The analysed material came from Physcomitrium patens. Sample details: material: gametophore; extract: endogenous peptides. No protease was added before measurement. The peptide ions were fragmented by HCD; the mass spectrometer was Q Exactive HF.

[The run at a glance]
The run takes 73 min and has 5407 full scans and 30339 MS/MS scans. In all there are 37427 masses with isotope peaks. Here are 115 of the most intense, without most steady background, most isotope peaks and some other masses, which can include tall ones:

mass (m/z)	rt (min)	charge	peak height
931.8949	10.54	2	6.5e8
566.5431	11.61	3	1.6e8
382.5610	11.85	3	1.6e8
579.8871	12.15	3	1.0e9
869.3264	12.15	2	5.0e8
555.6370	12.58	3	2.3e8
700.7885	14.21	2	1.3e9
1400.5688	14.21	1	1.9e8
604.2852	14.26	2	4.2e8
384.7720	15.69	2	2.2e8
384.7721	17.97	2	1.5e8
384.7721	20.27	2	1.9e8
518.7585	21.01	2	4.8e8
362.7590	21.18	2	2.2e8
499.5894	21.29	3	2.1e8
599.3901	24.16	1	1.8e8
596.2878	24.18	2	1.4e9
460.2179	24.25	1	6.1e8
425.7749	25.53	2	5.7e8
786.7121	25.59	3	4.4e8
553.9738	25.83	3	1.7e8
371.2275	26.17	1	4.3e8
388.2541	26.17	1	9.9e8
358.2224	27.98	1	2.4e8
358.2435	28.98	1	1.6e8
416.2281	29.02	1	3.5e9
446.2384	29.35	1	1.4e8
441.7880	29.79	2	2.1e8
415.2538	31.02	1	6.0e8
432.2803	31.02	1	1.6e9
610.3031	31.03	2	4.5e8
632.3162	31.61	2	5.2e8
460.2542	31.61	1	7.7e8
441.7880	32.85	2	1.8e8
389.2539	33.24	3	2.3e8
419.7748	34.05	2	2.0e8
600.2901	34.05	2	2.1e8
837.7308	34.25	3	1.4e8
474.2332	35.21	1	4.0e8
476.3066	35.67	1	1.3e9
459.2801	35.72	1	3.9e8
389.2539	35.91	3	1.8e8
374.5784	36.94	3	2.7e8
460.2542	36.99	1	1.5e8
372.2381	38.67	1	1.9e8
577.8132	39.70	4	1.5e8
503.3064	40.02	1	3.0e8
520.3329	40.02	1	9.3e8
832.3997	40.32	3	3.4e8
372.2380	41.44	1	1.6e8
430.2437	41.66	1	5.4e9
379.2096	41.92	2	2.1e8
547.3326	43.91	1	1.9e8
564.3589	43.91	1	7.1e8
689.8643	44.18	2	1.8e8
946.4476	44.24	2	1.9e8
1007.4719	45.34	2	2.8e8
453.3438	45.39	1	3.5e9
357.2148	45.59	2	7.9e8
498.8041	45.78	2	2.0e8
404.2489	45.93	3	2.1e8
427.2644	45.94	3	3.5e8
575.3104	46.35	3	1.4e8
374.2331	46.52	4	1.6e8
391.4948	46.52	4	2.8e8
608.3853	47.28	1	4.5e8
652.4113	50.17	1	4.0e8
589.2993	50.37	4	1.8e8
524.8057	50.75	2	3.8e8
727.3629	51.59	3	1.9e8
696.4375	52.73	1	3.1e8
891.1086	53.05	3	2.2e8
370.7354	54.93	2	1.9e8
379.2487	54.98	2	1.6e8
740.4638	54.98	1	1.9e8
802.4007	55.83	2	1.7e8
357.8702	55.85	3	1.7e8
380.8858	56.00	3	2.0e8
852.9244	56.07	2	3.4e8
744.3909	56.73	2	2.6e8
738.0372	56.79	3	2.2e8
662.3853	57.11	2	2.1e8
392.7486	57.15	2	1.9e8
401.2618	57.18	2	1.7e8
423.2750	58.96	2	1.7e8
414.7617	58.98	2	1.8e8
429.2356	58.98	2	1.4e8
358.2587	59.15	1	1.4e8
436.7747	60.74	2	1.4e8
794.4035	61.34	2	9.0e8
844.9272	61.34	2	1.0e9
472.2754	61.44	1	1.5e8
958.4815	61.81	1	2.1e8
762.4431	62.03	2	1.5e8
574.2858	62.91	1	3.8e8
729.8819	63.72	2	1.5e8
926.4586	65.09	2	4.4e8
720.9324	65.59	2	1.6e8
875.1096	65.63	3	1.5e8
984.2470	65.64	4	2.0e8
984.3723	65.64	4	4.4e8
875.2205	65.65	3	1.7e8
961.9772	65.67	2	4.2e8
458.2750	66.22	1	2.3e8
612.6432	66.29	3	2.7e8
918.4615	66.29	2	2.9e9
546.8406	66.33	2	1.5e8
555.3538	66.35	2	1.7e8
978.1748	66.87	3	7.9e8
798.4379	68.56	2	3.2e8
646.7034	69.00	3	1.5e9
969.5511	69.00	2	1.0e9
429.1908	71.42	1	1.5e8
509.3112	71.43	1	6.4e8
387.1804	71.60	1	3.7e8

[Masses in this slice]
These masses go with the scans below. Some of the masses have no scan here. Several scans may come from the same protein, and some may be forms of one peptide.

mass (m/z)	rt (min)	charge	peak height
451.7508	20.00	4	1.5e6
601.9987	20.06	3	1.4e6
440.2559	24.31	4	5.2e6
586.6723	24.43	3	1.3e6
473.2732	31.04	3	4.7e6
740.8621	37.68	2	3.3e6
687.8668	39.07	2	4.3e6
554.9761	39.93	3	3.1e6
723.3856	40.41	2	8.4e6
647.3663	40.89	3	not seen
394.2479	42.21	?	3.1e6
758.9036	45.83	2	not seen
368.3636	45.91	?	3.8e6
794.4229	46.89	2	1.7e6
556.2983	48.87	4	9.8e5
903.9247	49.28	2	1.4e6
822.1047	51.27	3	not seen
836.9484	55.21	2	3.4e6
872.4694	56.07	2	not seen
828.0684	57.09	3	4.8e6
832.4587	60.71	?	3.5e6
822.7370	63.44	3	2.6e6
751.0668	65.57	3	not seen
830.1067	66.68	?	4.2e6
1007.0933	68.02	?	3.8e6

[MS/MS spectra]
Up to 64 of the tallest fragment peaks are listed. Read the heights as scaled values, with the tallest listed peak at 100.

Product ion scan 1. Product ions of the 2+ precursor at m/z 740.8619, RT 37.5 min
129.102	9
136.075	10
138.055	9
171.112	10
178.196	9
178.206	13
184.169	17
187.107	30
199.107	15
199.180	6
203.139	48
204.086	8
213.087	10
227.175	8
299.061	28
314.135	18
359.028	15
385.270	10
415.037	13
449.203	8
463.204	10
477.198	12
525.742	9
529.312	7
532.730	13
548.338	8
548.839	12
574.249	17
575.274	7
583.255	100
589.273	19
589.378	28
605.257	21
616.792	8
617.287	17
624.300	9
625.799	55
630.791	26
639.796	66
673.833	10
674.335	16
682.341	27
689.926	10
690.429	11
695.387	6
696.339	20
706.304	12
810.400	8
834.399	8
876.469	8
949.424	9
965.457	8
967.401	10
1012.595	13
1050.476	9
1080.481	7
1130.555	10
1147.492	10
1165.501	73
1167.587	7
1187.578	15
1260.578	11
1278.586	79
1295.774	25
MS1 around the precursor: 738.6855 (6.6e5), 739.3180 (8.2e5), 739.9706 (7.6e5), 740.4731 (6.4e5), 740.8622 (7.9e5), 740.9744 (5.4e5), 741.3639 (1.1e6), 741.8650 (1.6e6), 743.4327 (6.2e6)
First choice: TPDYQTKDTDILA (99%)
Identified fragments:
| m/z | ion |
|---|---|
| 583.255 | b10++ |
| 1278.586 | b11 |
| 1165.501 | b10 |
| 639.796 | b11++ |
| 203.139 | y2 |
| 630.791 | b11-H2O++ |
| 605.257 | b5 |
| 696.339 | b12++ |
| 314.135 | b3 |
| 574.249 | b10-H2O++ |
| 199.107 | b2 |
| 706.304 | b6 |
| 477.198 | b4 |
| 1260.578 | b11-H2O |
| 1147.492 | b10-H2O |
| 213.087 | internal-PD |
| 136.075 | Y immonium |
| 171.112 | a2 |
| 1050.476 | b9 |
| 525.742 | b9++ |
| 949.424 | b8 |
| 227.175 | internal-IL |
| 876.469 | y8 |
| 834.399 | b7 |
| 449.203 | a4 |
| 1167.587 | y10 |
| 199.180 | internal-IL-CO |

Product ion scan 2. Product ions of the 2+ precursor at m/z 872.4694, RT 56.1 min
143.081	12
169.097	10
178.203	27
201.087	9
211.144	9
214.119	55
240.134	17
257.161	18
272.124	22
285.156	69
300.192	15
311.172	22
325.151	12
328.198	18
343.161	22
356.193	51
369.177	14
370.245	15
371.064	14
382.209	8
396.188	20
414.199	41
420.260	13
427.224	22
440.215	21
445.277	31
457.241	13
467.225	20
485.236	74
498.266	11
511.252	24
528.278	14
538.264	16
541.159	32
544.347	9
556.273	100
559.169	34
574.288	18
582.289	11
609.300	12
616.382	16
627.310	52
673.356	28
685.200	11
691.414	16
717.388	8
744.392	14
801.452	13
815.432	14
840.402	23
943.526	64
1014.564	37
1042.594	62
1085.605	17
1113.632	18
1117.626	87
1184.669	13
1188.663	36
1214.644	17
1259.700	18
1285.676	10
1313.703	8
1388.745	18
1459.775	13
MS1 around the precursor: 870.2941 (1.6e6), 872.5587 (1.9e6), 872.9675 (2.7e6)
First choice: AAAAAEAAPTEVFVKAAVG (99%)
Identified fragments:
| m/z | ion |
|---|---|
| 556.273 | b7 |
| 1117.626 | y11 |
| 485.236 | b6 |
| 285.156 | b4 |
| 214.119 | b3 |
| 627.310 | b8 |
| 356.193 | b5 |
| 1188.663 | y12 |
| 445.277 | y5 |
| 673.356 | internal-PTEVFV |
| 272.124 | internal-AAE |
| 343.161 | internal-AAAE |
| 467.225 | b6-H2O |
| 1259.700 | y13 |
| 328.198 | a5 |
| 574.288 | internal-PTEVF |
| 1388.745 | y14 |
| 257.161 | a4 |
| 240.134 | internal-AAP |
| 691.414 | y7 |
| 538.264 | b7-H2O |
| 370.245 | internal-VKAA |
| 369.177 | internal-EAAP |
| 528.278 | a7 |
| 1459.775 | y15 |
| 457.241 | a6 |
| 609.300 | b8-H2O |
| 143.081 | b2 |
| 169.097 | internal-AP |
| 201.087 | internal-AE |
| 544.347 | y6 |

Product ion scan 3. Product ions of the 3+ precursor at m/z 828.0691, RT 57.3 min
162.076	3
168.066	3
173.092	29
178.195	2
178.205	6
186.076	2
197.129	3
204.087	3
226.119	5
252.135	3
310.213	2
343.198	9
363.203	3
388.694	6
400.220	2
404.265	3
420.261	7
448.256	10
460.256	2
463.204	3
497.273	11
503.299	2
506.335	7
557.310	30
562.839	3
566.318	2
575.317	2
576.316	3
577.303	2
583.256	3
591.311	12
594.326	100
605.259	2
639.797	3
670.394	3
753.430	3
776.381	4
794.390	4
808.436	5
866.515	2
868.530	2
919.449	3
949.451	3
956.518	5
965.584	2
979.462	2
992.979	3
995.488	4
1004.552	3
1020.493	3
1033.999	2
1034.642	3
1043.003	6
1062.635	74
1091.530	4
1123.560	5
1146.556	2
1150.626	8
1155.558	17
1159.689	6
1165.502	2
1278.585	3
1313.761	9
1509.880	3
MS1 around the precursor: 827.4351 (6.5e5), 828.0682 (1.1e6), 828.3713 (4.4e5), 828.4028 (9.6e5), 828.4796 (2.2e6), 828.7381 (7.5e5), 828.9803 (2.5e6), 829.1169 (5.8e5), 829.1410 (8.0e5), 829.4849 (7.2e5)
Compared with scan 1, the neutral mass is about 1001.48 Da heavier. Shared peaks include scan 1's b5, b10, b10++, b11 and b11++.
First choice: TPDYQTKDTDILAAFRM[+15.9949]TPQPG (90%)
Identified fragments:
| m/z | ion |
|---|---|
| 173.092 | y2 |
| 1155.558 | b20++ |
| 1043.003 | b18++ |
| 794.390 | y21+++ |
| 1091.530 | y10 |
| 949.451 | y8 |
| 1020.493 | y9 |
| 639.797 | b11++ |
| 583.256 | b10++ |
| 1278.585 | b11 |
| 1165.502 | b10 |
| 1146.556 | b20-H2O++ |
| 605.259 | b5 |
| 1033.999 | b18-H2O++ |
Further peaks fit a co-eluting peptide: LPVPVPPPPPAPPGPVQ/2 at m/z 828.48, with b3 310.213, y3 343.198, y4 400.220, y5 497.273, b5 506.335, y6 594.326, y10 956.518, b11 1062.635, y12 1150.626, b12 1159.689, b14 1313.761, b16 1509.880

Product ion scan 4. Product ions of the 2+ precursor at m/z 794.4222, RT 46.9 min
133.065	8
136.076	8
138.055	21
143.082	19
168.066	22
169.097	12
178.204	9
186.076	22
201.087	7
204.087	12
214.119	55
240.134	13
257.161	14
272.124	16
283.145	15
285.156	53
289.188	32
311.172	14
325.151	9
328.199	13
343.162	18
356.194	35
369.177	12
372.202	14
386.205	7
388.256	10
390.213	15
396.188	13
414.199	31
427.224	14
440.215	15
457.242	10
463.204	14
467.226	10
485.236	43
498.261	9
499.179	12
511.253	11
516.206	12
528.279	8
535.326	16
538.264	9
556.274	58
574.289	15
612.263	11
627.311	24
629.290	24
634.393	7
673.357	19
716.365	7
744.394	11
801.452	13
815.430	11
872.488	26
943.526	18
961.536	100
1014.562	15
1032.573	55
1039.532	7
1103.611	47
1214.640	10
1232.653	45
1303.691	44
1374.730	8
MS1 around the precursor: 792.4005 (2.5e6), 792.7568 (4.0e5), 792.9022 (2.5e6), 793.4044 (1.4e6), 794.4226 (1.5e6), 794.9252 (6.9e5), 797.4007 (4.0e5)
Compared with scan 2, this peptide measures about 156.09 Da lighter. Shared peaks include scan 2's b2, b3, b4, b5, b6, b7 and b8. Moved by the same mass: that scan's y5 to 289.188 (y3 here), y6 to 388.256 (y4 here), y7 to 535.326 (y5 here), y11 to 961.536 (y9 here), y12 to 1032.573 (y10 here).
First choice: AAAAAEAAPTEVFVKAA (99%)
Identified fragments:
| m/z | ion |
|---|---|
| 961.536 | y9 |
| 556.274 | b7 |
| 1032.573 | y10 |
| 214.119 | b3 |
| 285.156 | b4 |
| 1103.611 | y11 |
| 1232.653 | y12 |
| 1303.691 | y13 |
| 485.236 | b6 |
| 356.194 | b5 |
| 289.188 | y3 |
| 627.311 | b8 |
| 143.082 | b2 |
| 673.357 | internal-PTEVFV |
| 343.162 | internal-AAAE |
| 943.526 | y9-H2O |
| 535.326 | y5 |
| 272.124 | internal-AAE |
| 1014.562 | y10-H2O |
| 574.289 | internal-PTEVF |
| 257.161 | a4 |
| 328.199 | a5 |
| 240.134 | internal-AAP |
| 169.097 | internal-AP |
| 369.177 | internal-EAAP |
| 467.226 | b6-H2O |
| 1214.640 | y12-H2O |
| 388.256 | y4 |
| 457.242 | a6 |
| 538.264 | b7-H2O |
| 528.279 | a7 |
| 1374.730 | y14 |
| 634.393 | y6 |
| 201.087 | internal-AE |

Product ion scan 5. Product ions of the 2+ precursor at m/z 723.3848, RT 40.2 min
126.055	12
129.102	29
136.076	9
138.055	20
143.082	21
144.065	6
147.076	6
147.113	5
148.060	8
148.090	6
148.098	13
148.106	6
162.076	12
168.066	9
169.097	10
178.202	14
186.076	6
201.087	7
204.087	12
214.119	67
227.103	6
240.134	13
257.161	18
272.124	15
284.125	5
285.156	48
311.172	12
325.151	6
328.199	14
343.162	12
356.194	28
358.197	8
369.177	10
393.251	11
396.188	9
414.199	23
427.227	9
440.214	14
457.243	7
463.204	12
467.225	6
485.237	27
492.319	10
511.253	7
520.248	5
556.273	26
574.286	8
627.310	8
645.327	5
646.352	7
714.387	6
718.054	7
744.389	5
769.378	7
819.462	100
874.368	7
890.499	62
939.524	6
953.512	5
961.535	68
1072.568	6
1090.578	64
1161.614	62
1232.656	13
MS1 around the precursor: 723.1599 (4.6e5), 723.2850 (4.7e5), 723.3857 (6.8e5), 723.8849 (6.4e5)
Compared with scan 4, the neutral mass is about 142.07 Da lighter. The peaks in common include that scan's b2, b3, b4, b5, b6, b7 and b8. Moved by the same mass: that scan's y3 to 147.113 (y1 here), y5 to 393.251 (y3 here), y6 to 492.319 (y4 here), y9 to 819.462 (y7 here), y10 to 890.499 (y8 here).
First choice: AAAAAEAAPTEVFVK (99%)
Identified fragments:
| m/z | ion |
|---|---|
| 819.462 | y7 |
| 961.535 | y9 |
| 214.119 | b3 |
| 1090.578 | y10 |
| 890.499 | y8 |
| 1161.614 | y11 |
| 285.156 | b4 |
| 129.102 | y1-H2O |
| 356.194 | b5 |
| 485.237 | b6 |
| 556.273 | b7 |
| 143.082 | b2 |
| 257.161 | a4 |
| 272.124 | internal-AAE |
| 328.199 | a5 |
| 1232.656 | y12 |
| 240.134 | internal-AAP |
| 343.162 | internal-AAAE |
| 393.251 | y3 |
| 169.097 | internal-AP |
| 492.319 | y4 |
| 369.177 | internal-EAAP |
| 627.310 | b8 |
| 574.286 | internal-PTEVF |
| 201.087 | internal-AE |
| 457.243 | a6 |
| 714.387 | precursor-H2O++ |
| 1072.568 | y10-H2O |
| 467.225 | b6-H2O |
| 147.113 | y1 |

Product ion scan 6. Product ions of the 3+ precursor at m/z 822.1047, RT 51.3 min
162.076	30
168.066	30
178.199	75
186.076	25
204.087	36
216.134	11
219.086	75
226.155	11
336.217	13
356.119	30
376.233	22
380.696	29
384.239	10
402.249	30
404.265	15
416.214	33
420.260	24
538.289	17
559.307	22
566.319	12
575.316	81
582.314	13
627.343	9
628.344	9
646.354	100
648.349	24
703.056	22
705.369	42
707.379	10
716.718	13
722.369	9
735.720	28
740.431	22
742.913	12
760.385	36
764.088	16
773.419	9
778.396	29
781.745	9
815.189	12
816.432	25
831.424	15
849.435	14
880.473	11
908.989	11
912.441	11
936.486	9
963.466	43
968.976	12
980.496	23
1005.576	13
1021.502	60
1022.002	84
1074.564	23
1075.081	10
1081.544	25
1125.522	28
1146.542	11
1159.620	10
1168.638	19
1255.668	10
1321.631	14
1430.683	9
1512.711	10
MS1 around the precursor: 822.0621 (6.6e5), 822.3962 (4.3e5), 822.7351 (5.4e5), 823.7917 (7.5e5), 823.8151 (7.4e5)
First choice: LEDLRIPPAYSKTFQGPPHGIQ (99%)
Identified fragments:
| m/z | ion |
|---|---|
| 963.466 | y9-NH3 |
| 705.369 | y7 |
| 1081.544 | y10 |
| 648.349 | y6 |
| 980.496 | y9 |
| 1074.564 | b19++ |
| 740.431 | b6 |
| 703.056 | y19+++ |
| 1168.638 | b10 |
| 1005.576 | b9 |
| 742.913 | b13++ |
| 908.989 | b16++ |
| 880.473 | b15++ |
| 1255.668 | b11 |
| 1159.620 | b21++ |
| 628.344 | b11++ |
| 627.343 | b5 |

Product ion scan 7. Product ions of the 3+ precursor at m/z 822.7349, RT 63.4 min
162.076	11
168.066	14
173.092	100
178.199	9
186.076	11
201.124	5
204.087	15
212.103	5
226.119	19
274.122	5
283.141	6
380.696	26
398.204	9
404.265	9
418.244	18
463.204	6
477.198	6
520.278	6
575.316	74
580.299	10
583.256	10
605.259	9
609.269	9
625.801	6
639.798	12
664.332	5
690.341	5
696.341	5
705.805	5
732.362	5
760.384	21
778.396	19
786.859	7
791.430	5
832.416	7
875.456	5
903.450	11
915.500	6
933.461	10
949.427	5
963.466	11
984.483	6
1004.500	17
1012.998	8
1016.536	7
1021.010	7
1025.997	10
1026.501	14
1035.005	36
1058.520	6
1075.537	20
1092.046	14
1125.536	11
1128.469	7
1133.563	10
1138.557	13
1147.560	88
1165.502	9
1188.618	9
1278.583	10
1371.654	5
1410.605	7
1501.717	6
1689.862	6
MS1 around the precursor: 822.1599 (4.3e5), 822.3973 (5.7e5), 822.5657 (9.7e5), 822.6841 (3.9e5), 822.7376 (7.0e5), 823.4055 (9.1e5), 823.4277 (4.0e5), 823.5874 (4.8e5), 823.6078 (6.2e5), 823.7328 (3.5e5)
Against scan 3, the neutral mass is about 16.00 Da lighter. Recurring here: scan 3's b5, b10, b10++, b11, b11++ and y2. Moved by the same mass, divided by the ion's charge: scan 3's b18++ to 1035.005, b20++ to 1147.560, y8 to 933.461, y9 to 1004.500, y10 to 1075.537.
First choice: TPDYQTKDTDILAAFRMTPQPG (99%)
Identified fragments:
| m/z | ion |
|---|---|
| 173.092 | y2 |
| 1147.560 | b20++ |
| 1035.005 | b18++ |
| 1075.537 | y10 |
| 226.119 | internal-PQ |
| 1004.500 | y9 |
| 1026.501 | b18-NH3++ |
| 1138.557 | b20-H2O++ |
| 639.798 | b11++ |
| 583.256 | b10++ |
| 933.461 | y8 |
| 1025.997 | b18-H2O++ |
| 1278.583 | b11 |
| 1165.502 | b10 |
| 398.204 | y4 |
| 1188.618 | y11 |
| 605.259 | b5 |
| 477.198 | b4 |
| 984.483 | b17++ |
| 1058.520 | y10-NH3 |
| 283.141 | y3-H2O |
| 949.427 | b8 |
| 696.341 | b12++ |

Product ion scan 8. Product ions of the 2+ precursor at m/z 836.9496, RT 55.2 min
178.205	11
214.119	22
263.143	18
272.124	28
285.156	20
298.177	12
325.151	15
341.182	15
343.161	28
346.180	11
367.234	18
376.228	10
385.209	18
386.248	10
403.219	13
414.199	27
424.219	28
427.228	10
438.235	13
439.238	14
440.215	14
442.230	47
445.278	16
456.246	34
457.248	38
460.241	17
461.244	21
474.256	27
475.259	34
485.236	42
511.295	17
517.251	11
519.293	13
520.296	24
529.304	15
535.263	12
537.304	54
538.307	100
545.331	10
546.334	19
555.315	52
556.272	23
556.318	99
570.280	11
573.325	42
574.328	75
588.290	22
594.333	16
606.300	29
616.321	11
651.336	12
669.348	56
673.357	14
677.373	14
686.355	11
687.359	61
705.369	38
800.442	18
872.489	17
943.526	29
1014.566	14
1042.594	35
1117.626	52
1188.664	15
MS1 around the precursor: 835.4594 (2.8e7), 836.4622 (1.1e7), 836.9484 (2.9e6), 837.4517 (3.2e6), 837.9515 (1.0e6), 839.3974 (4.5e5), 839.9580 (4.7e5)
Relative to scan 2, the neutral mass is about 71.04 Da lighter. The peaks in common include scan 2's b3, b4, y5, y11 and y12. Shifted by that mass: that scan's b6 to 414.199 (b5 here), b7 to 485.236 (b6 here), b8 to 556.272 (b7 here).
First choice: AAAAEAAPTEVFVKAAVG (90%)
Identified fragments:
| m/z | ion |
|---|---|
| 1117.626 | y11 |
| 485.236 | b6 |
| 705.369 | b15-H2O++ |
| 414.199 | b5 |
| 556.272 | b7 |
| 214.119 | b3 |
| 285.156 | b4 |
| 445.278 | y5 |
| 1188.664 | y12 |

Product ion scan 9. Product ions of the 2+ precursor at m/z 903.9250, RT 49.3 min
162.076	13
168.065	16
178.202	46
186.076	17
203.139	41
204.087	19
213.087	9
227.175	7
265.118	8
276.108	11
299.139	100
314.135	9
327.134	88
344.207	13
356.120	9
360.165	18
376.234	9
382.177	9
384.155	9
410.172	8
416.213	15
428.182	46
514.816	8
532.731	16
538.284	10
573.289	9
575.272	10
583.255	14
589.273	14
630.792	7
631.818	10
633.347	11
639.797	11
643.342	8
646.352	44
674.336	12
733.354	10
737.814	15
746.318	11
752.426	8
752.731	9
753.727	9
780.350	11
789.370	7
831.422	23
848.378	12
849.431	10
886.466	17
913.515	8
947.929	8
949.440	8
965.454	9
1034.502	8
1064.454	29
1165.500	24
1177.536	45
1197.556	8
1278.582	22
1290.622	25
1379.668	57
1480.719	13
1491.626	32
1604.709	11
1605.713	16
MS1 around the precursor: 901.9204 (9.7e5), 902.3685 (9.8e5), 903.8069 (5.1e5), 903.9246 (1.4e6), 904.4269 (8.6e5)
Relative to scan 1, the neutral mass is about 326.13 Da heavier. Shared peaks include scan 1's y2. Shifted by that mass, divided by the ion's charge: scan 1's b10 to 1491.626 (b12 here), b10++ to 746.318 (b12++ here), b11 to 1604.709 (b13 here).
First choice: YYTPDYQTKDTDILA (90%)
Identified fragments:
| m/z | ion |
|---|---|
| 299.139 | a2 |
| 327.134 | b2 |
| 1379.668 | y12 |
| 428.182 | b3 |
| 203.139 | y2 |
| 1491.626 | b12 |
| 1605.713 | b13 13C |
| 1480.719 | y13 |
| 746.318 | b12++ |
| 1604.709 | b13 |
| 733.354 | internal-PDYQTK |
| 314.135 | internal-TPD |
| 410.172 | b3-H2O |

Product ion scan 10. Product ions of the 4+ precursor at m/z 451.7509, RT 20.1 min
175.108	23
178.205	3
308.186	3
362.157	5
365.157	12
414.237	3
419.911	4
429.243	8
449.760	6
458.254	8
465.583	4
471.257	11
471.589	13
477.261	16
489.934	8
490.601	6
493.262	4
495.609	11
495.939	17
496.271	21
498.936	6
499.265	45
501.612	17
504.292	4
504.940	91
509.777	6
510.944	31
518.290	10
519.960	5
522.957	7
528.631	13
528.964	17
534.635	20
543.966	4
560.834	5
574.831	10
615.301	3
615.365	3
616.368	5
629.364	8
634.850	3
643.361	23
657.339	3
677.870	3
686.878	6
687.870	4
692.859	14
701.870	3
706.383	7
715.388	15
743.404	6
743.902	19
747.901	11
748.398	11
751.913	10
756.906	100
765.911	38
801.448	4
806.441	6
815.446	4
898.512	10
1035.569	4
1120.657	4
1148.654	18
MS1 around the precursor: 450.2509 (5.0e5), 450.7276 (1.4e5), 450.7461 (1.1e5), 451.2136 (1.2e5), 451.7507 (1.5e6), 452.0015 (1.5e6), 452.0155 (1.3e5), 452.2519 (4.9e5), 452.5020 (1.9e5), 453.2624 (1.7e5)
First choice: KALRLSGGDHIHSGTVVG (90%)
Identified fragments:
| m/z | ion |
|---|---|
| 756.906 | b15-H2O++ |
| 765.911 | b15++ |
| 510.944 | b15+++ |
| 175.108 | y2 |
| 643.361 | b12++ |
| 1148.654 | b11 |
| 477.261 | b14+++ |
| 715.388 | b14++ |
| 898.512 | b9 |
| 574.831 | b11++ |
| 518.290 | b10++ |
| 429.243 | b12+++ |
| 458.254 | b13+++ |
| 706.383 | b14-H2O++ |
| 686.878 | b13++ |
| 806.441 | b16-H2O++ |
| 449.760 | b9++ |
| 509.777 | b10-NH3++ |
| 1120.657 | a11 |
| 815.446 | b16++ |
| 543.966 | b16+++ |
| 1035.569 | b10 |
| 677.870 | b13-H2O++ |
| 634.850 | b12-NH3++ |
| 414.237 | y5-H2O |

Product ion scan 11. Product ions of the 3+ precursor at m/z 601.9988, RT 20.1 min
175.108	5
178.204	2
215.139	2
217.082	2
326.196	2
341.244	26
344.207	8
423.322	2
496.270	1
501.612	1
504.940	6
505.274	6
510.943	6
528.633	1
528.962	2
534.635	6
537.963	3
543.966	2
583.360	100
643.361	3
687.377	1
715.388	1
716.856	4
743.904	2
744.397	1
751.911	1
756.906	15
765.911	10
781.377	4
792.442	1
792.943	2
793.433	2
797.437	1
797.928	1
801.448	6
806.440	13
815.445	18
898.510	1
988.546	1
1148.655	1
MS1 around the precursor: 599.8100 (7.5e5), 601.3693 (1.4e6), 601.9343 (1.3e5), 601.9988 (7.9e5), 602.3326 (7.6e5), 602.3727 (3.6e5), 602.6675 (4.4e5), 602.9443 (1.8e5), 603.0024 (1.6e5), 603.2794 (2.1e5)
Same neutral mass as scan 10, at another charge and at about the same time. Shared peaks include that scan's b9, b11, b12++, b14++, b15++, b16++ and y2.
First choice: KALRLSGGDHIHSGTVVG (90%)
Identified fragments:
| m/z | ion |
|---|---|
| 815.445 | b16++ |
| 756.906 | b15-H2O++ |
| 806.440 | b16-H2O++ |
| 765.911 | b15++ |
| 175.108 | y2 |
| 643.361 | b12++ |
| 1148.655 | b11 |
| 898.510 | b9 |
| 715.388 | b14++ |

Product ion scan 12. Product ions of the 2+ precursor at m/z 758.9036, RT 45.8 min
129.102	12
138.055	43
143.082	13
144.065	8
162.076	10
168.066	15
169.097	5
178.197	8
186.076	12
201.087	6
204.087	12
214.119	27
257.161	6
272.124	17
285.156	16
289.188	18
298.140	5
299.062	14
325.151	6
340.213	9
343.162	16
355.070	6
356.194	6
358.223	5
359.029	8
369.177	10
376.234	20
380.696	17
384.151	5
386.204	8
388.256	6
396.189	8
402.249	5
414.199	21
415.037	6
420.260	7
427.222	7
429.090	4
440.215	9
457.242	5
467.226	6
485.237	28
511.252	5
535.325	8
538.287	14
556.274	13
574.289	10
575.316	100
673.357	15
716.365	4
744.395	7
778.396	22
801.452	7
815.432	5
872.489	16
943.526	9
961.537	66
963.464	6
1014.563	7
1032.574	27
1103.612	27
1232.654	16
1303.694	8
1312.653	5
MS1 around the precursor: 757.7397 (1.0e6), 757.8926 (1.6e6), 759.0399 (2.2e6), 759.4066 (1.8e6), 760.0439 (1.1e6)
Against scan 4, the neutral mass is about 71.04 Da lighter. Recurring here: that scan's y3, y4, y5, y9, y10, y11, y12 and y13. Shifted by that mass: that scan's b6 to 414.199 (b5 here), b7 to 485.237 (b6 here), b8 to 556.274 (b7 here).
First choice: AAAAEAAPTEVFVKAA (99%)
Identified fragments:
| m/z | ion |
|---|---|
| 961.537 | y9 |
| 485.237 | b6 |
| 1032.574 | y10 |
| 214.119 | b3 |
| 1103.612 | y11 |
| 414.199 | b5 |
| 289.188 | y3 |
| 272.124 | internal-AAE |
| 343.162 | internal-AAAE |
| 285.156 | b4 |
| 1232.654 | y12 |
| 673.357 | internal-PTEVFV |
| 556.274 | b7 |
| 143.082 | b2 |
| 574.289 | internal-PTEVF |
| 369.177 | internal-EAAP |
| 943.526 | y9-H2O |
| 535.325 | y5 |
| 1303.694 | y13 |
| 386.204 | a5 |
| 396.189 | b5-H2O |
| 427.222 | internal-PTEV |
| 1014.563 | y10-H2O |
| 467.226 | b6-H2O |
| 257.161 | a4 |
| 388.256 | y4 |
| 457.242 | a6 |

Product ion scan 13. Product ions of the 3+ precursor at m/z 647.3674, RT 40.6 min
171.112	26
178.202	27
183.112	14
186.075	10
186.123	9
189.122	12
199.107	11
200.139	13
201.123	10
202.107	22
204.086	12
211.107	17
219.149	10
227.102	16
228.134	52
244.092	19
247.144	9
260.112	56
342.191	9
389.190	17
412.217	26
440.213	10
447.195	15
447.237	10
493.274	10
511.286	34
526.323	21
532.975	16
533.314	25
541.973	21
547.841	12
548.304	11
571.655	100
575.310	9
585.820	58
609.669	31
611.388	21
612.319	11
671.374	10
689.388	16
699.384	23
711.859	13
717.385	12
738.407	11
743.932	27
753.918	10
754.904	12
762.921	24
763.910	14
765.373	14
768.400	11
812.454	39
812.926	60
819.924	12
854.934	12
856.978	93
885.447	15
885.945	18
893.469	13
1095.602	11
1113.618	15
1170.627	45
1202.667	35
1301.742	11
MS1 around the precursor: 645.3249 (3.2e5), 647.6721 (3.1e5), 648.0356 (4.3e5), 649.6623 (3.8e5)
First choice: INPEGKVPVIKDEGKFVA (90%)
Identified fragments:
| m/z | ion |
|---|---|
| 571.655 | y16+++ |
| 856.978 | y16++ |
| 228.134 | b2 |
| 1202.667 | y11 |
| 511.286 | internal-PEGKV |
| 609.669 | y17+++ |
| 743.932 | y14++ |
| 412.217 | internal-PEGK |
| 171.112 | y2-H2O |
| 211.107 | b2-NH3 |
| 765.373 | y7 |
| 200.139 | a2 |
| 893.469 | y8 |
| 189.122 | y2 |
| 1301.742 | y12 |
| 738.407 | b7 |
| 447.237 | y8++ |

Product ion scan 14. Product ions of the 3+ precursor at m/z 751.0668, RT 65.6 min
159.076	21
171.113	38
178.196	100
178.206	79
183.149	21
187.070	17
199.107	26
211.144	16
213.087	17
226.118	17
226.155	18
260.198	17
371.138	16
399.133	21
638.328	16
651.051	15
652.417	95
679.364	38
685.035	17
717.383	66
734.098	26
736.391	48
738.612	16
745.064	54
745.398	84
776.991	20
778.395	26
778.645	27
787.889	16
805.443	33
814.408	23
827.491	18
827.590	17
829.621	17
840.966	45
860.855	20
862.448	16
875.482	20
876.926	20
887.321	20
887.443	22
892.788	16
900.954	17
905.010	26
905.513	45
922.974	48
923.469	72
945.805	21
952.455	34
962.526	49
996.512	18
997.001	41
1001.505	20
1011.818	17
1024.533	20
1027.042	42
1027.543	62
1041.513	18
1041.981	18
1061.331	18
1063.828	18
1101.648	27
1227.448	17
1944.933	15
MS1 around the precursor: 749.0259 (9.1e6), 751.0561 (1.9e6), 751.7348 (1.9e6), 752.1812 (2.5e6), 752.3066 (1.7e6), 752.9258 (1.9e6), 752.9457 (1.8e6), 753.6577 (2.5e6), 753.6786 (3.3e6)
First choice: TPEDKASAGARIFPNFAAFLK (90%)
Identified fragments:
| m/z | ion |
|---|---|
| 745.398 | precursor-NH3+++ |
| 923.469 | b18++ 13C |
| 717.383 | y20+++ |
| 1027.543 | y19++ 13C |
| 745.064 | precursor-H2O+++ |
| 962.526 | y18++ |
| 922.974 | b18++ |
| 840.966 | y16++ |
| 905.513 | y17++ 13C |
| 1027.042 | y19++ |
| 171.113 | a2 |
| 805.443 | y15++ |
| 199.107 | b2 |
| 778.395 | b15++ |
| 905.010 | y17++ |
| 887.443 | b17++ |
| 996.512 | b19++ |
| 260.198 | y2 |
| 685.035 | y19+++ |

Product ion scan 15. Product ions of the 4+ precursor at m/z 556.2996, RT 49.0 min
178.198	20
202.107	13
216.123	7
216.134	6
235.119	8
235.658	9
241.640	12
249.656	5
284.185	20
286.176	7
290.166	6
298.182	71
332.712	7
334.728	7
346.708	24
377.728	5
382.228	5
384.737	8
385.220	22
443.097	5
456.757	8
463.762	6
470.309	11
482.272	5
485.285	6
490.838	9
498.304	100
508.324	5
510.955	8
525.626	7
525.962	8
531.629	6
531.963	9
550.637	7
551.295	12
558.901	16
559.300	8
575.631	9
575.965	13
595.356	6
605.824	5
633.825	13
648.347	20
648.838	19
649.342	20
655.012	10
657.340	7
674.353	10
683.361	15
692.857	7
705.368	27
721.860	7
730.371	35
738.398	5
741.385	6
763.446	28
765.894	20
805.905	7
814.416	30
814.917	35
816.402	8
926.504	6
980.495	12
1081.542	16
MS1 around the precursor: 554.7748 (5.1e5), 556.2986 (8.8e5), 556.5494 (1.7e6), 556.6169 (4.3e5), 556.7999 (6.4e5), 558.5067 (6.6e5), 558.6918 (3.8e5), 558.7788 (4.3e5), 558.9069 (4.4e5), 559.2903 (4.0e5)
Relative to scan 6, the neutral mass is about 242.12 Da lighter. Recurring here: that scan's y6, y7, y9 and y10. Moved by the same mass: that scan's b5 to 385.220 (b3 here), b6 to 498.304 (b4 here), b9 to 763.446 (b7 here), b10 to 926.504 (b8 here).
First choice: DLRIPPAYSKTFQGPPHGIQ (99%)
Identified fragments:
| m/z | ion |
|---|---|
| 498.304 | b4 |
| 298.182 | b5++ |
| 730.371 | y13++ |
| 814.917 | y15++ 13C |
| 814.416 | y15++ |
| 763.446 | b7 |
| 705.368 | y7 |
| 346.708 | b6++ |
| 385.220 | b3 |
| 649.342 | y12++ 13C |
| 648.347 | y6 |
| 765.894 | y14++ |
| 648.838 | y12++ |
| 1081.542 | y10 |
| 575.965 | y16+++ 13C |
| 980.495 | y9 |
| 551.295 | y5 |
| 470.309 | a4 |
| 655.012 | b18+++ |
| 575.631 | y16+++ |
| 816.402 | y8-NH3 |
| 235.119 | internal-PH |
| 805.905 | y15-NH3++ |
| 721.860 | y13-NH3++ |
| 926.504 | b8 |
| 595.356 | b5 |
| 216.134 | internal-SK |
| 463.762 | b8++ |
| 249.656 | b4++ |
| 382.228 | b7++ |

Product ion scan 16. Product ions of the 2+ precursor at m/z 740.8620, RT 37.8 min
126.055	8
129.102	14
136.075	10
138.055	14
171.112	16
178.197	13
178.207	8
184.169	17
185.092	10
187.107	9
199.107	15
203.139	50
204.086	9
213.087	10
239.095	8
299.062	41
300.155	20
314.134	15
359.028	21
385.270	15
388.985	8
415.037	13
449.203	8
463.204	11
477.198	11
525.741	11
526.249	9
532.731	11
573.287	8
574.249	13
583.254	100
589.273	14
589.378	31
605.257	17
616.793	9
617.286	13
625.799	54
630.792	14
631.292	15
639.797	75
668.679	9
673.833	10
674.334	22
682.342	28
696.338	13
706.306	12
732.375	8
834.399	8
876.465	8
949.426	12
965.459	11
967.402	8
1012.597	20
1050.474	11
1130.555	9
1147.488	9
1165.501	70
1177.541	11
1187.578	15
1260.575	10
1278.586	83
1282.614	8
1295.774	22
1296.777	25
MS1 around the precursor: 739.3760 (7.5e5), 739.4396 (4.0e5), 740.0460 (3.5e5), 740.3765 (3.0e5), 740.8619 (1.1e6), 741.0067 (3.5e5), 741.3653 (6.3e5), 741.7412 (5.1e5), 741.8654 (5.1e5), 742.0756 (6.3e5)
Same precursor as scan 1 and at about the same time. Recurring here: scan 1's b9++, b10, b10++, b11, b11++, b12++, y2 and y8.
First choice: TPDYQTKDTDILA (99%)
Identified fragments:
| m/z | ion |
|---|---|
| 583.254 | b10++ |
| 1278.586 | b11 |
| 639.797 | b11++ |
| 1165.501 | b10 |
| 203.139 | y2 |
| 605.257 | b5 |
| 171.112 | a2 |
| 631.292 | b11-H2O++ 13C |
| 314.134 | b3 |
| 199.107 | b2 |
| 630.792 | b11-H2O++ |
| 574.249 | b10-H2O++ |
| 696.338 | b12++ |
| 706.306 | b6 |
| 949.426 | b8 |
| 1050.474 | b9 |
| 477.198 | b4 |
| 525.741 | b9++ |
| 1260.575 | b11-H2O |
| 185.092 | internal-PD-CO |
| 136.075 | Y immonium |
| 213.087 | internal-PD |
| 1147.488 | b10-H2O |
| 449.203 | a4 |
| 834.399 | b7 |
| 876.465 | y8 |
| 1282.614 | y11 |

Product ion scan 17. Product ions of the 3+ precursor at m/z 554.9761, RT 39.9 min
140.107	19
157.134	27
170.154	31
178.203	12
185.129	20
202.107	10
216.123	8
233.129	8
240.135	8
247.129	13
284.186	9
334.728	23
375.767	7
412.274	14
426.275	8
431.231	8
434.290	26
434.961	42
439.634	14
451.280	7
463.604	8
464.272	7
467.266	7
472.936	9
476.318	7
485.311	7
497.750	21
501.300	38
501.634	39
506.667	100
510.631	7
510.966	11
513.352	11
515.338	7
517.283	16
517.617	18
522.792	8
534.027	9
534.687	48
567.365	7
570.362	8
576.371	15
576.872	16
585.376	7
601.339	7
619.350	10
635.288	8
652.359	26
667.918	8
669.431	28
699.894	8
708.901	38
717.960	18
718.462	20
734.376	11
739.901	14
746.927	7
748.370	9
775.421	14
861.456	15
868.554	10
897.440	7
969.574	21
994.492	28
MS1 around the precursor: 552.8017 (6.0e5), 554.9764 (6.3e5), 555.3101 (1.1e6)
First choice: LAEKKVPYDMKLID (99%)
Identified fragments:
| m/z | ion |
|---|---|
| 708.901 | b12++ |
| 994.492 | y8 |
| 669.431 | b6 |
| 157.134 | a2 |
| 652.359 | b11++ |
| 497.750 | y8++ |
| 185.129 | b2 |
| 517.617 | y13+++ 13C |
| 517.283 | y13+++ |
| 775.421 | y13++ |
| 739.901 | y12++ |
| 247.129 | y2 |
| 734.376 | y6 |
| 619.350 | y5 |
| 748.370 | internal-PYDMKL |
| 522.792 | b9++ |
| 635.288 | internal-PYDMK |
| 699.894 | b12-H2O++ |
| 570.362 | b5 |
| 897.440 | y7 |
| 485.311 | internal-EKKV |
| 601.339 | y5-H2O |

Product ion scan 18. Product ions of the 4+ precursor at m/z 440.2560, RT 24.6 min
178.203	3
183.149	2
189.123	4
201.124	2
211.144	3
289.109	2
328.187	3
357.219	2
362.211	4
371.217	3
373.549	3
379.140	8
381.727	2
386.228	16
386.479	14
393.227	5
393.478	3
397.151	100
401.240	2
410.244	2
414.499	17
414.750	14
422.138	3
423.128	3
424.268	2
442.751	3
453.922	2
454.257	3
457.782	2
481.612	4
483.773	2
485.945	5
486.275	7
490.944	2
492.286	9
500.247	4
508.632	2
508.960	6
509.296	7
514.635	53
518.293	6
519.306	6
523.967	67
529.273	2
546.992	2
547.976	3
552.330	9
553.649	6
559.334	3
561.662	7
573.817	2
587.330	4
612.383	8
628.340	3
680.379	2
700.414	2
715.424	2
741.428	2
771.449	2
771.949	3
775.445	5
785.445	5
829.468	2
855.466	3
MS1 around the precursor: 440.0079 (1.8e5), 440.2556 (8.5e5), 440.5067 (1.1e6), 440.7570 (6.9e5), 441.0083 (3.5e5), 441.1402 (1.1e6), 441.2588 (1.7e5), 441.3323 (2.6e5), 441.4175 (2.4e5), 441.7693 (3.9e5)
First choice: VERDKLNKYGRPLLG (99%)
Identified fragments:
| m/z | ion |
|---|---|
| 523.967 | b13+++ |
| 492.286 | b8++ |
| 612.383 | y6 |
| 509.296 | y9++ |
| 486.275 | b12+++ |
| 561.662 | b14+++ |
| 553.649 | y14+++ |
| 785.445 | b13++ |
| 775.445 | y7 |
| 500.247 | b4 |
| 189.123 | y2 |
| 362.211 | b6-H2O++ |
| 371.217 | b6++ |
| 855.466 | b7 |
| 628.340 | b5 |
| 454.257 | b11+++ 13C |
| 529.273 | internal-ERDK |
| 453.922 | b11+++ |
| 573.817 | b9++ |
| 741.428 | b6 |
| 680.379 | b11++ |
| 201.124 | a2 |
| 424.268 | internal-GRPL |
| 483.773 | b8-NH3++ |

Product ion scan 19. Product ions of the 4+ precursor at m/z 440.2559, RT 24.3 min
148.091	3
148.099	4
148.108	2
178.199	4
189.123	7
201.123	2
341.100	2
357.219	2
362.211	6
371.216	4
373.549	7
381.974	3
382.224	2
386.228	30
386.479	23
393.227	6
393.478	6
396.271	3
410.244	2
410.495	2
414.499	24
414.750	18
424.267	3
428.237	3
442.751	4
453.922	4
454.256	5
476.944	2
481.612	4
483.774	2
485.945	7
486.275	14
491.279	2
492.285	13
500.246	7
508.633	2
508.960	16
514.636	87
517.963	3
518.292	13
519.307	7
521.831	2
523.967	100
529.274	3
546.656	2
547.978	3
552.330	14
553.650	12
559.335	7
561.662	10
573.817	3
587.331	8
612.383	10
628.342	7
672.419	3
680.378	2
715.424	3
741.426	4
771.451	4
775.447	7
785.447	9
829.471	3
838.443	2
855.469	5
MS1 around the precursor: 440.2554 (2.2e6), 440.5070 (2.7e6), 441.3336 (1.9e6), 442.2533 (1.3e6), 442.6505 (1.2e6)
The same precursor as scan 18 and at about the same time. Recurring here: scan 18's b12+++, b13++, b13+++, b14+++, y2, y6, y7 and y14+++.
First choice: VERDKLNKYGRPLLG (99%)
Identified fragments:
| m/z | ion |
|---|---|
| 523.967 | b13+++ |
| 486.275 | b12+++ |
| 492.285 | b8++ |
| 553.650 | y14+++ |
| 612.383 | y6 |
| 561.662 | b14+++ |
| 785.447 | b13++ |
| 775.447 | y7 |
| 500.246 | b4 |
| 628.342 | b5 |
| 189.123 | y2 |
| 362.211 | b6-H2O++ |
| 855.469 | b7 |
| 454.256 | b11+++ 13C |
| 453.922 | b11+++ |
| 371.216 | b6++ |
| 741.426 | b6 |
| 428.237 | b7++ |
| 529.274 | internal-ERDK |
| 424.267 | internal-GRPL |
| 573.817 | b9++ |
| 201.123 | a2 |
| 483.774 | b8-NH3++ |
| 680.378 | b11++ |
| 838.443 | b7-NH3 |

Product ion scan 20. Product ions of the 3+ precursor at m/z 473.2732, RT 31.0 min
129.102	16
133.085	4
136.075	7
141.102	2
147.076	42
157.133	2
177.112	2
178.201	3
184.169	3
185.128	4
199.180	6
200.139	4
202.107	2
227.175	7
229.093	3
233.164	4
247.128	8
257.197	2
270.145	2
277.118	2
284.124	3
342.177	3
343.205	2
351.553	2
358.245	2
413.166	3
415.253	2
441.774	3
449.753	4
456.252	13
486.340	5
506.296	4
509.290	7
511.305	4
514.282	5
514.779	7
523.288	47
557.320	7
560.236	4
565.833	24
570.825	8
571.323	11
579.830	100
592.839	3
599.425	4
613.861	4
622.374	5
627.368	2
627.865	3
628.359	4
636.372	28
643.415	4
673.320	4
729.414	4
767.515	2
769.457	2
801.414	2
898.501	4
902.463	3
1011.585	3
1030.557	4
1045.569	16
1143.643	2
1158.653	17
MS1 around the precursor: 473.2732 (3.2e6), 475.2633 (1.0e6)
First choice: KKTKPADEFIIAG (99%)
Identified fragments:
| m/z | ion |
|---|---|
| 579.830 | b10++ |
| 523.288 | b9++ |
| 147.076 | y2 |
| 636.372 | b11++ |
| 1158.653 | b10 |
| 1045.569 | b9 |
| 129.102 | b2++ |
| 571.323 | b10-NH3++ |
| 570.825 | b10-H2O++ |
| 227.175 | internal-II |
| 514.779 | b9-NH3++ |
| 199.180 | internal-II-CO |
| 486.340 | b4 |
| 514.282 | b9-H2O++ |
| 185.128 | internal-IA |
| 673.320 | internal-PADEFI |
| 560.236 | internal-PADEF |
| 898.501 | b8 |
| 449.753 | b8++ |
| 284.124 | internal-PAD |
| 627.865 | b11-NH3++ |
| 413.166 | internal-PADE |
| 358.245 | b3 |
| 257.197 | b2 |
| 769.457 | b7 |
| 277.118 | internal-EF |
| 157.133 | internal-IA-CO |
| 627.368 | b11-H2O++ |

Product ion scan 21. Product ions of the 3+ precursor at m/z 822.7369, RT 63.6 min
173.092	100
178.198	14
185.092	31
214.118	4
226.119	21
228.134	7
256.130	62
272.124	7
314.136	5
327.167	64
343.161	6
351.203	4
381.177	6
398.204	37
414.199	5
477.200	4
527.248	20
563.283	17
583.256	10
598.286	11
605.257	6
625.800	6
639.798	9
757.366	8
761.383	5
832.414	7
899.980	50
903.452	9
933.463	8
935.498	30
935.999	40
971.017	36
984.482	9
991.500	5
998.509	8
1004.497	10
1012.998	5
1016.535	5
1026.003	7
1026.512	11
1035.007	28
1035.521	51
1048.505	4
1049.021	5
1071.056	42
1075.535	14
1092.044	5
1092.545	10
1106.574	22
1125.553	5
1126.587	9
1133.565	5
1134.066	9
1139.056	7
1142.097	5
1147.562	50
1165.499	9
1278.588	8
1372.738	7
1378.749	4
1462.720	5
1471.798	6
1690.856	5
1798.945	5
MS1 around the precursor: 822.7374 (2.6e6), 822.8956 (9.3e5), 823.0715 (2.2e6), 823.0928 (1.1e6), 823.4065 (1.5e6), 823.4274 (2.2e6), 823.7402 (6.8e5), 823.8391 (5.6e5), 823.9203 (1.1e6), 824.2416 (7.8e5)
Same precursor as scan 7 and at about the same time. Recurring here: that scan's b17++, b18++, b20++, y2, y4, y8, y9 and y10.
First choice: TPDYQTKDTDILAAFRMTPQPG (99%)
Identified fragments:
| m/z | ion |
|---|---|
| 173.092 | y2 |
| 327.167 | internal-TPQ |
| 1147.562 | b20++ |
| 398.204 | y4 |
| 1035.007 | b18++ |
| 1075.535 | y10 |
| 1026.512 | b18-H2O++ 13C |
| 1004.497 | y9 |
| 583.256 | b10++ |
| 1165.499 | b10 |
| 984.482 | b17++ |
| 639.798 | b11++ |
| 933.463 | y8 |
| 1278.588 | b11 |
| 1026.003 | b18-H2O++ |
| 1139.056 | b20-NH3++ |
| 381.177 | y4-NH3 |
| 605.257 | b5 |
| 1125.553 | y20-H2O++ |
| 314.136 | b3 |
| 1462.720 | b13 |
| 477.200 | b4 |

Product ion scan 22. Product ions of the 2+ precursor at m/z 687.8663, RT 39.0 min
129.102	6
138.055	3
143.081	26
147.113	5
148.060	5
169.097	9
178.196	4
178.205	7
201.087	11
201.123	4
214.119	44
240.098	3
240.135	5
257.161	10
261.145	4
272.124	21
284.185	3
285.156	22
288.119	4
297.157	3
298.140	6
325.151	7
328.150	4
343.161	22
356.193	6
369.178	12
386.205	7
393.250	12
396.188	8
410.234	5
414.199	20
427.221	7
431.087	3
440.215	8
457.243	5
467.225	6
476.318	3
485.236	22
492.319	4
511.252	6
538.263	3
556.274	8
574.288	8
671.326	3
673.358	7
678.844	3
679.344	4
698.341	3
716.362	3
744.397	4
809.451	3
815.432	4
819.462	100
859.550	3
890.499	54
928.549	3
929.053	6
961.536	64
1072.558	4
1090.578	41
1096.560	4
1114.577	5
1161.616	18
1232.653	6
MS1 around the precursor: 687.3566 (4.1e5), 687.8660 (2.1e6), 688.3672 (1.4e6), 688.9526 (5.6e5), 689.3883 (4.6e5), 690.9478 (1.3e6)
Against scan 5, the neutral mass is about 71.04 Da lighter. Recurring here: scan 5's y3, y4, y7, y8, y9, y10, y11 and y12. Shifted by that mass: scan 5's b6 to 414.199 (b5 here), b7 to 485.236 (b6 here), b8 to 556.274 (b7 here).
First choice: AAAAEAAPTEVFVK (99%)
Identified fragments:
| m/z | ion |
|---|---|
| 819.462 | y7 |
| 961.536 | y9 |
| 890.499 | y8 |
| 214.119 | b3 |
| 1090.578 | y10 |
| 143.081 | b2 |
| 285.156 | b4 |
| 485.236 | b6 |
| 343.161 | internal-AAAE |
| 272.124 | internal-AAE |
| 414.199 | b5 |
| 1161.616 | y11 |
| 369.178 | internal-EAAP |
| 393.250 | y3 |
| 201.087 | internal-AE |
| 257.161 | a4 |
| 169.097 | internal-AP |
| 556.274 | b7 |
| 574.288 | internal-PTEVF |
| 396.188 | b5-H2O |
| 386.205 | a5 |
| 673.358 | internal-PTEVFV |
| 427.221 | internal-PTEV |
| 129.102 | y1-H2O |
| 1232.653 | y12 |
| 467.225 | b6-H2O |
| 240.135 | internal-AAP |
| 147.113 | y1 |
| 410.234 | y7++ |
| 457.243 | a6 |
| 492.319 | y4 |
| 328.150 | internal-PTE |
| 538.263 | b7-H2O |

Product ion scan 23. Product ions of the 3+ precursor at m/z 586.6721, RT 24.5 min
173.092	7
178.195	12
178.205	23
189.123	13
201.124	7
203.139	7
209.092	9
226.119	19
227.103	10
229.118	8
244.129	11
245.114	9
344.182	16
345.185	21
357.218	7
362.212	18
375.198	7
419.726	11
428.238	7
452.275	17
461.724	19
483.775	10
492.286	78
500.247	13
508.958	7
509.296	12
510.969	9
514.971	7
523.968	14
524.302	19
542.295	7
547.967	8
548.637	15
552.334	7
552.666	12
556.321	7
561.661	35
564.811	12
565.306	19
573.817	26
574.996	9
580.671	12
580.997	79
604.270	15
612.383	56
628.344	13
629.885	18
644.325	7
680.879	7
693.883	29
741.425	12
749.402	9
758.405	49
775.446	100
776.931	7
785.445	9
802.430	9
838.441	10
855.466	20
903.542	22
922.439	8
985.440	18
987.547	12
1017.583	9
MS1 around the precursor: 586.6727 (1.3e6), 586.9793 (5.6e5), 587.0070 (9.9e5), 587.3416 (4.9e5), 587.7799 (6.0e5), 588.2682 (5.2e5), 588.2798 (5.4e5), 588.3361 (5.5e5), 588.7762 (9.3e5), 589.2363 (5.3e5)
Same neutral mass as scan 19, at another charge and at about the same time. The peaks in common include scan 19's b7, b7++, b8++, b9++, b13++, y2, y6 and y7.
First choice: VERDKLNKYGRPLLG (99%)
Identified fragments:
| m/z | ion |
|---|---|
| 775.446 | y7 |
| 580.997 | precursor-NH3+++ |
| 492.286 | b8++ |
| 612.383 | y6 |
| 573.817 | b9++ |
| 903.542 | y8 |
| 855.466 | b7 |
| 565.306 | b9-NH3++ |
| 629.885 | y11++ |
| 362.212 | b6-H2O++ |
| 452.275 | y8++ |
| 189.123 | y2 |
| 500.247 | b4 |
| 628.344 | b5 |
| 564.811 | b9-H2O++ |
| 741.425 | b6 |
| 509.296 | y9++ |
| 580.671 | precursor-H2O+++ |
| 419.726 | b7-NH3++ |
| 244.129 | internal-DK |
| 838.441 | b7-NH3 |
| 483.775 | b8-NH3++ |
| 785.445 | b13++ |
| 1017.583 | y9 |
| 229.118 | b2 |
| 776.931 | b13-NH3++ |
| 428.238 | b7++ |
| 201.124 | a2 |

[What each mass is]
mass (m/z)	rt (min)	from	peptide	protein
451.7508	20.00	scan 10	KALRLSGGDHIHSGTVVG	rbcL
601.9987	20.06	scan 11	KALRLSGGDHIHSGTVVG	rbcL
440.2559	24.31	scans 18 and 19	VERDKLNKYGRPLLG	rbcL
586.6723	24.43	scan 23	VERDKLNKYGRPLLG	rbcL
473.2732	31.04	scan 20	KKTKPADEFIIAG	DHAR1
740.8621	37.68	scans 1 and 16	TPDYQTKDTDILA	rbcL
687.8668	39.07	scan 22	AAAAEAAPTEVFVK	DHAR1
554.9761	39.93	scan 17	LAEKKVPYDMKLID	DHAR1
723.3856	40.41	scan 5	AAAAAEAAPTEVFVK	DHAR1
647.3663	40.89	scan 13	INPEGKVPVIKDEGKFVA	DHAR1
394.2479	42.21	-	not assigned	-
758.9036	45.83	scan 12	AAAAEAAPTEVFVKAA	DHAR1
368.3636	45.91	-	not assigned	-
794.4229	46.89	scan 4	AAAAAEAAPTEVFVKAA	DHAR1
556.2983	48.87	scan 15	DLRIPPAYSKTFQGPPHGIQ	rbcL
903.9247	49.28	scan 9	YYTPDYQTKDTDILA	rbcL
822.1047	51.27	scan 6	LEDLRIPPAYSKTFQGPPHGIQ	rbcL
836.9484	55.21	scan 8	AAAAEAAPTEVFVKAAVG	DHAR1
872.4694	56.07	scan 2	AAAAAEAAPTEVFVKAAVG	DHAR1
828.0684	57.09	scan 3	TPDYQTKDTDILAAFRM[+15.9949]TPQPG	rbcL
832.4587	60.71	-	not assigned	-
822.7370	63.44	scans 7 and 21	TPDYQTKDTDILAAFRMTPQPG	rbcL
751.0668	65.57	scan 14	TPEDKASAGARIFPNFAAFLK	DHAR1
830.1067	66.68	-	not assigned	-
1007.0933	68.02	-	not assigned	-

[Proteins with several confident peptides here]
- Scans 1, 3, 6, 7, 9, 10, 11, 15, 16, 18, 19, 21 and 23: 7 peptides of Ribulose bisphosphate carboxylase large chain (rbcL, P34915). These scans cover residues 24-47, 135-171 and 316-333 of its 475 residues.
- Scans 2, 4, 5, 8, 12, 13, 14, 17, 20 and 22: 10 peptides of DHAR class glutathione S-transferase (DHAR1, K9Y386). These scans cover residues 63-81, 99-112, 123-140, 160-180 and 262-274 of its 280 residues.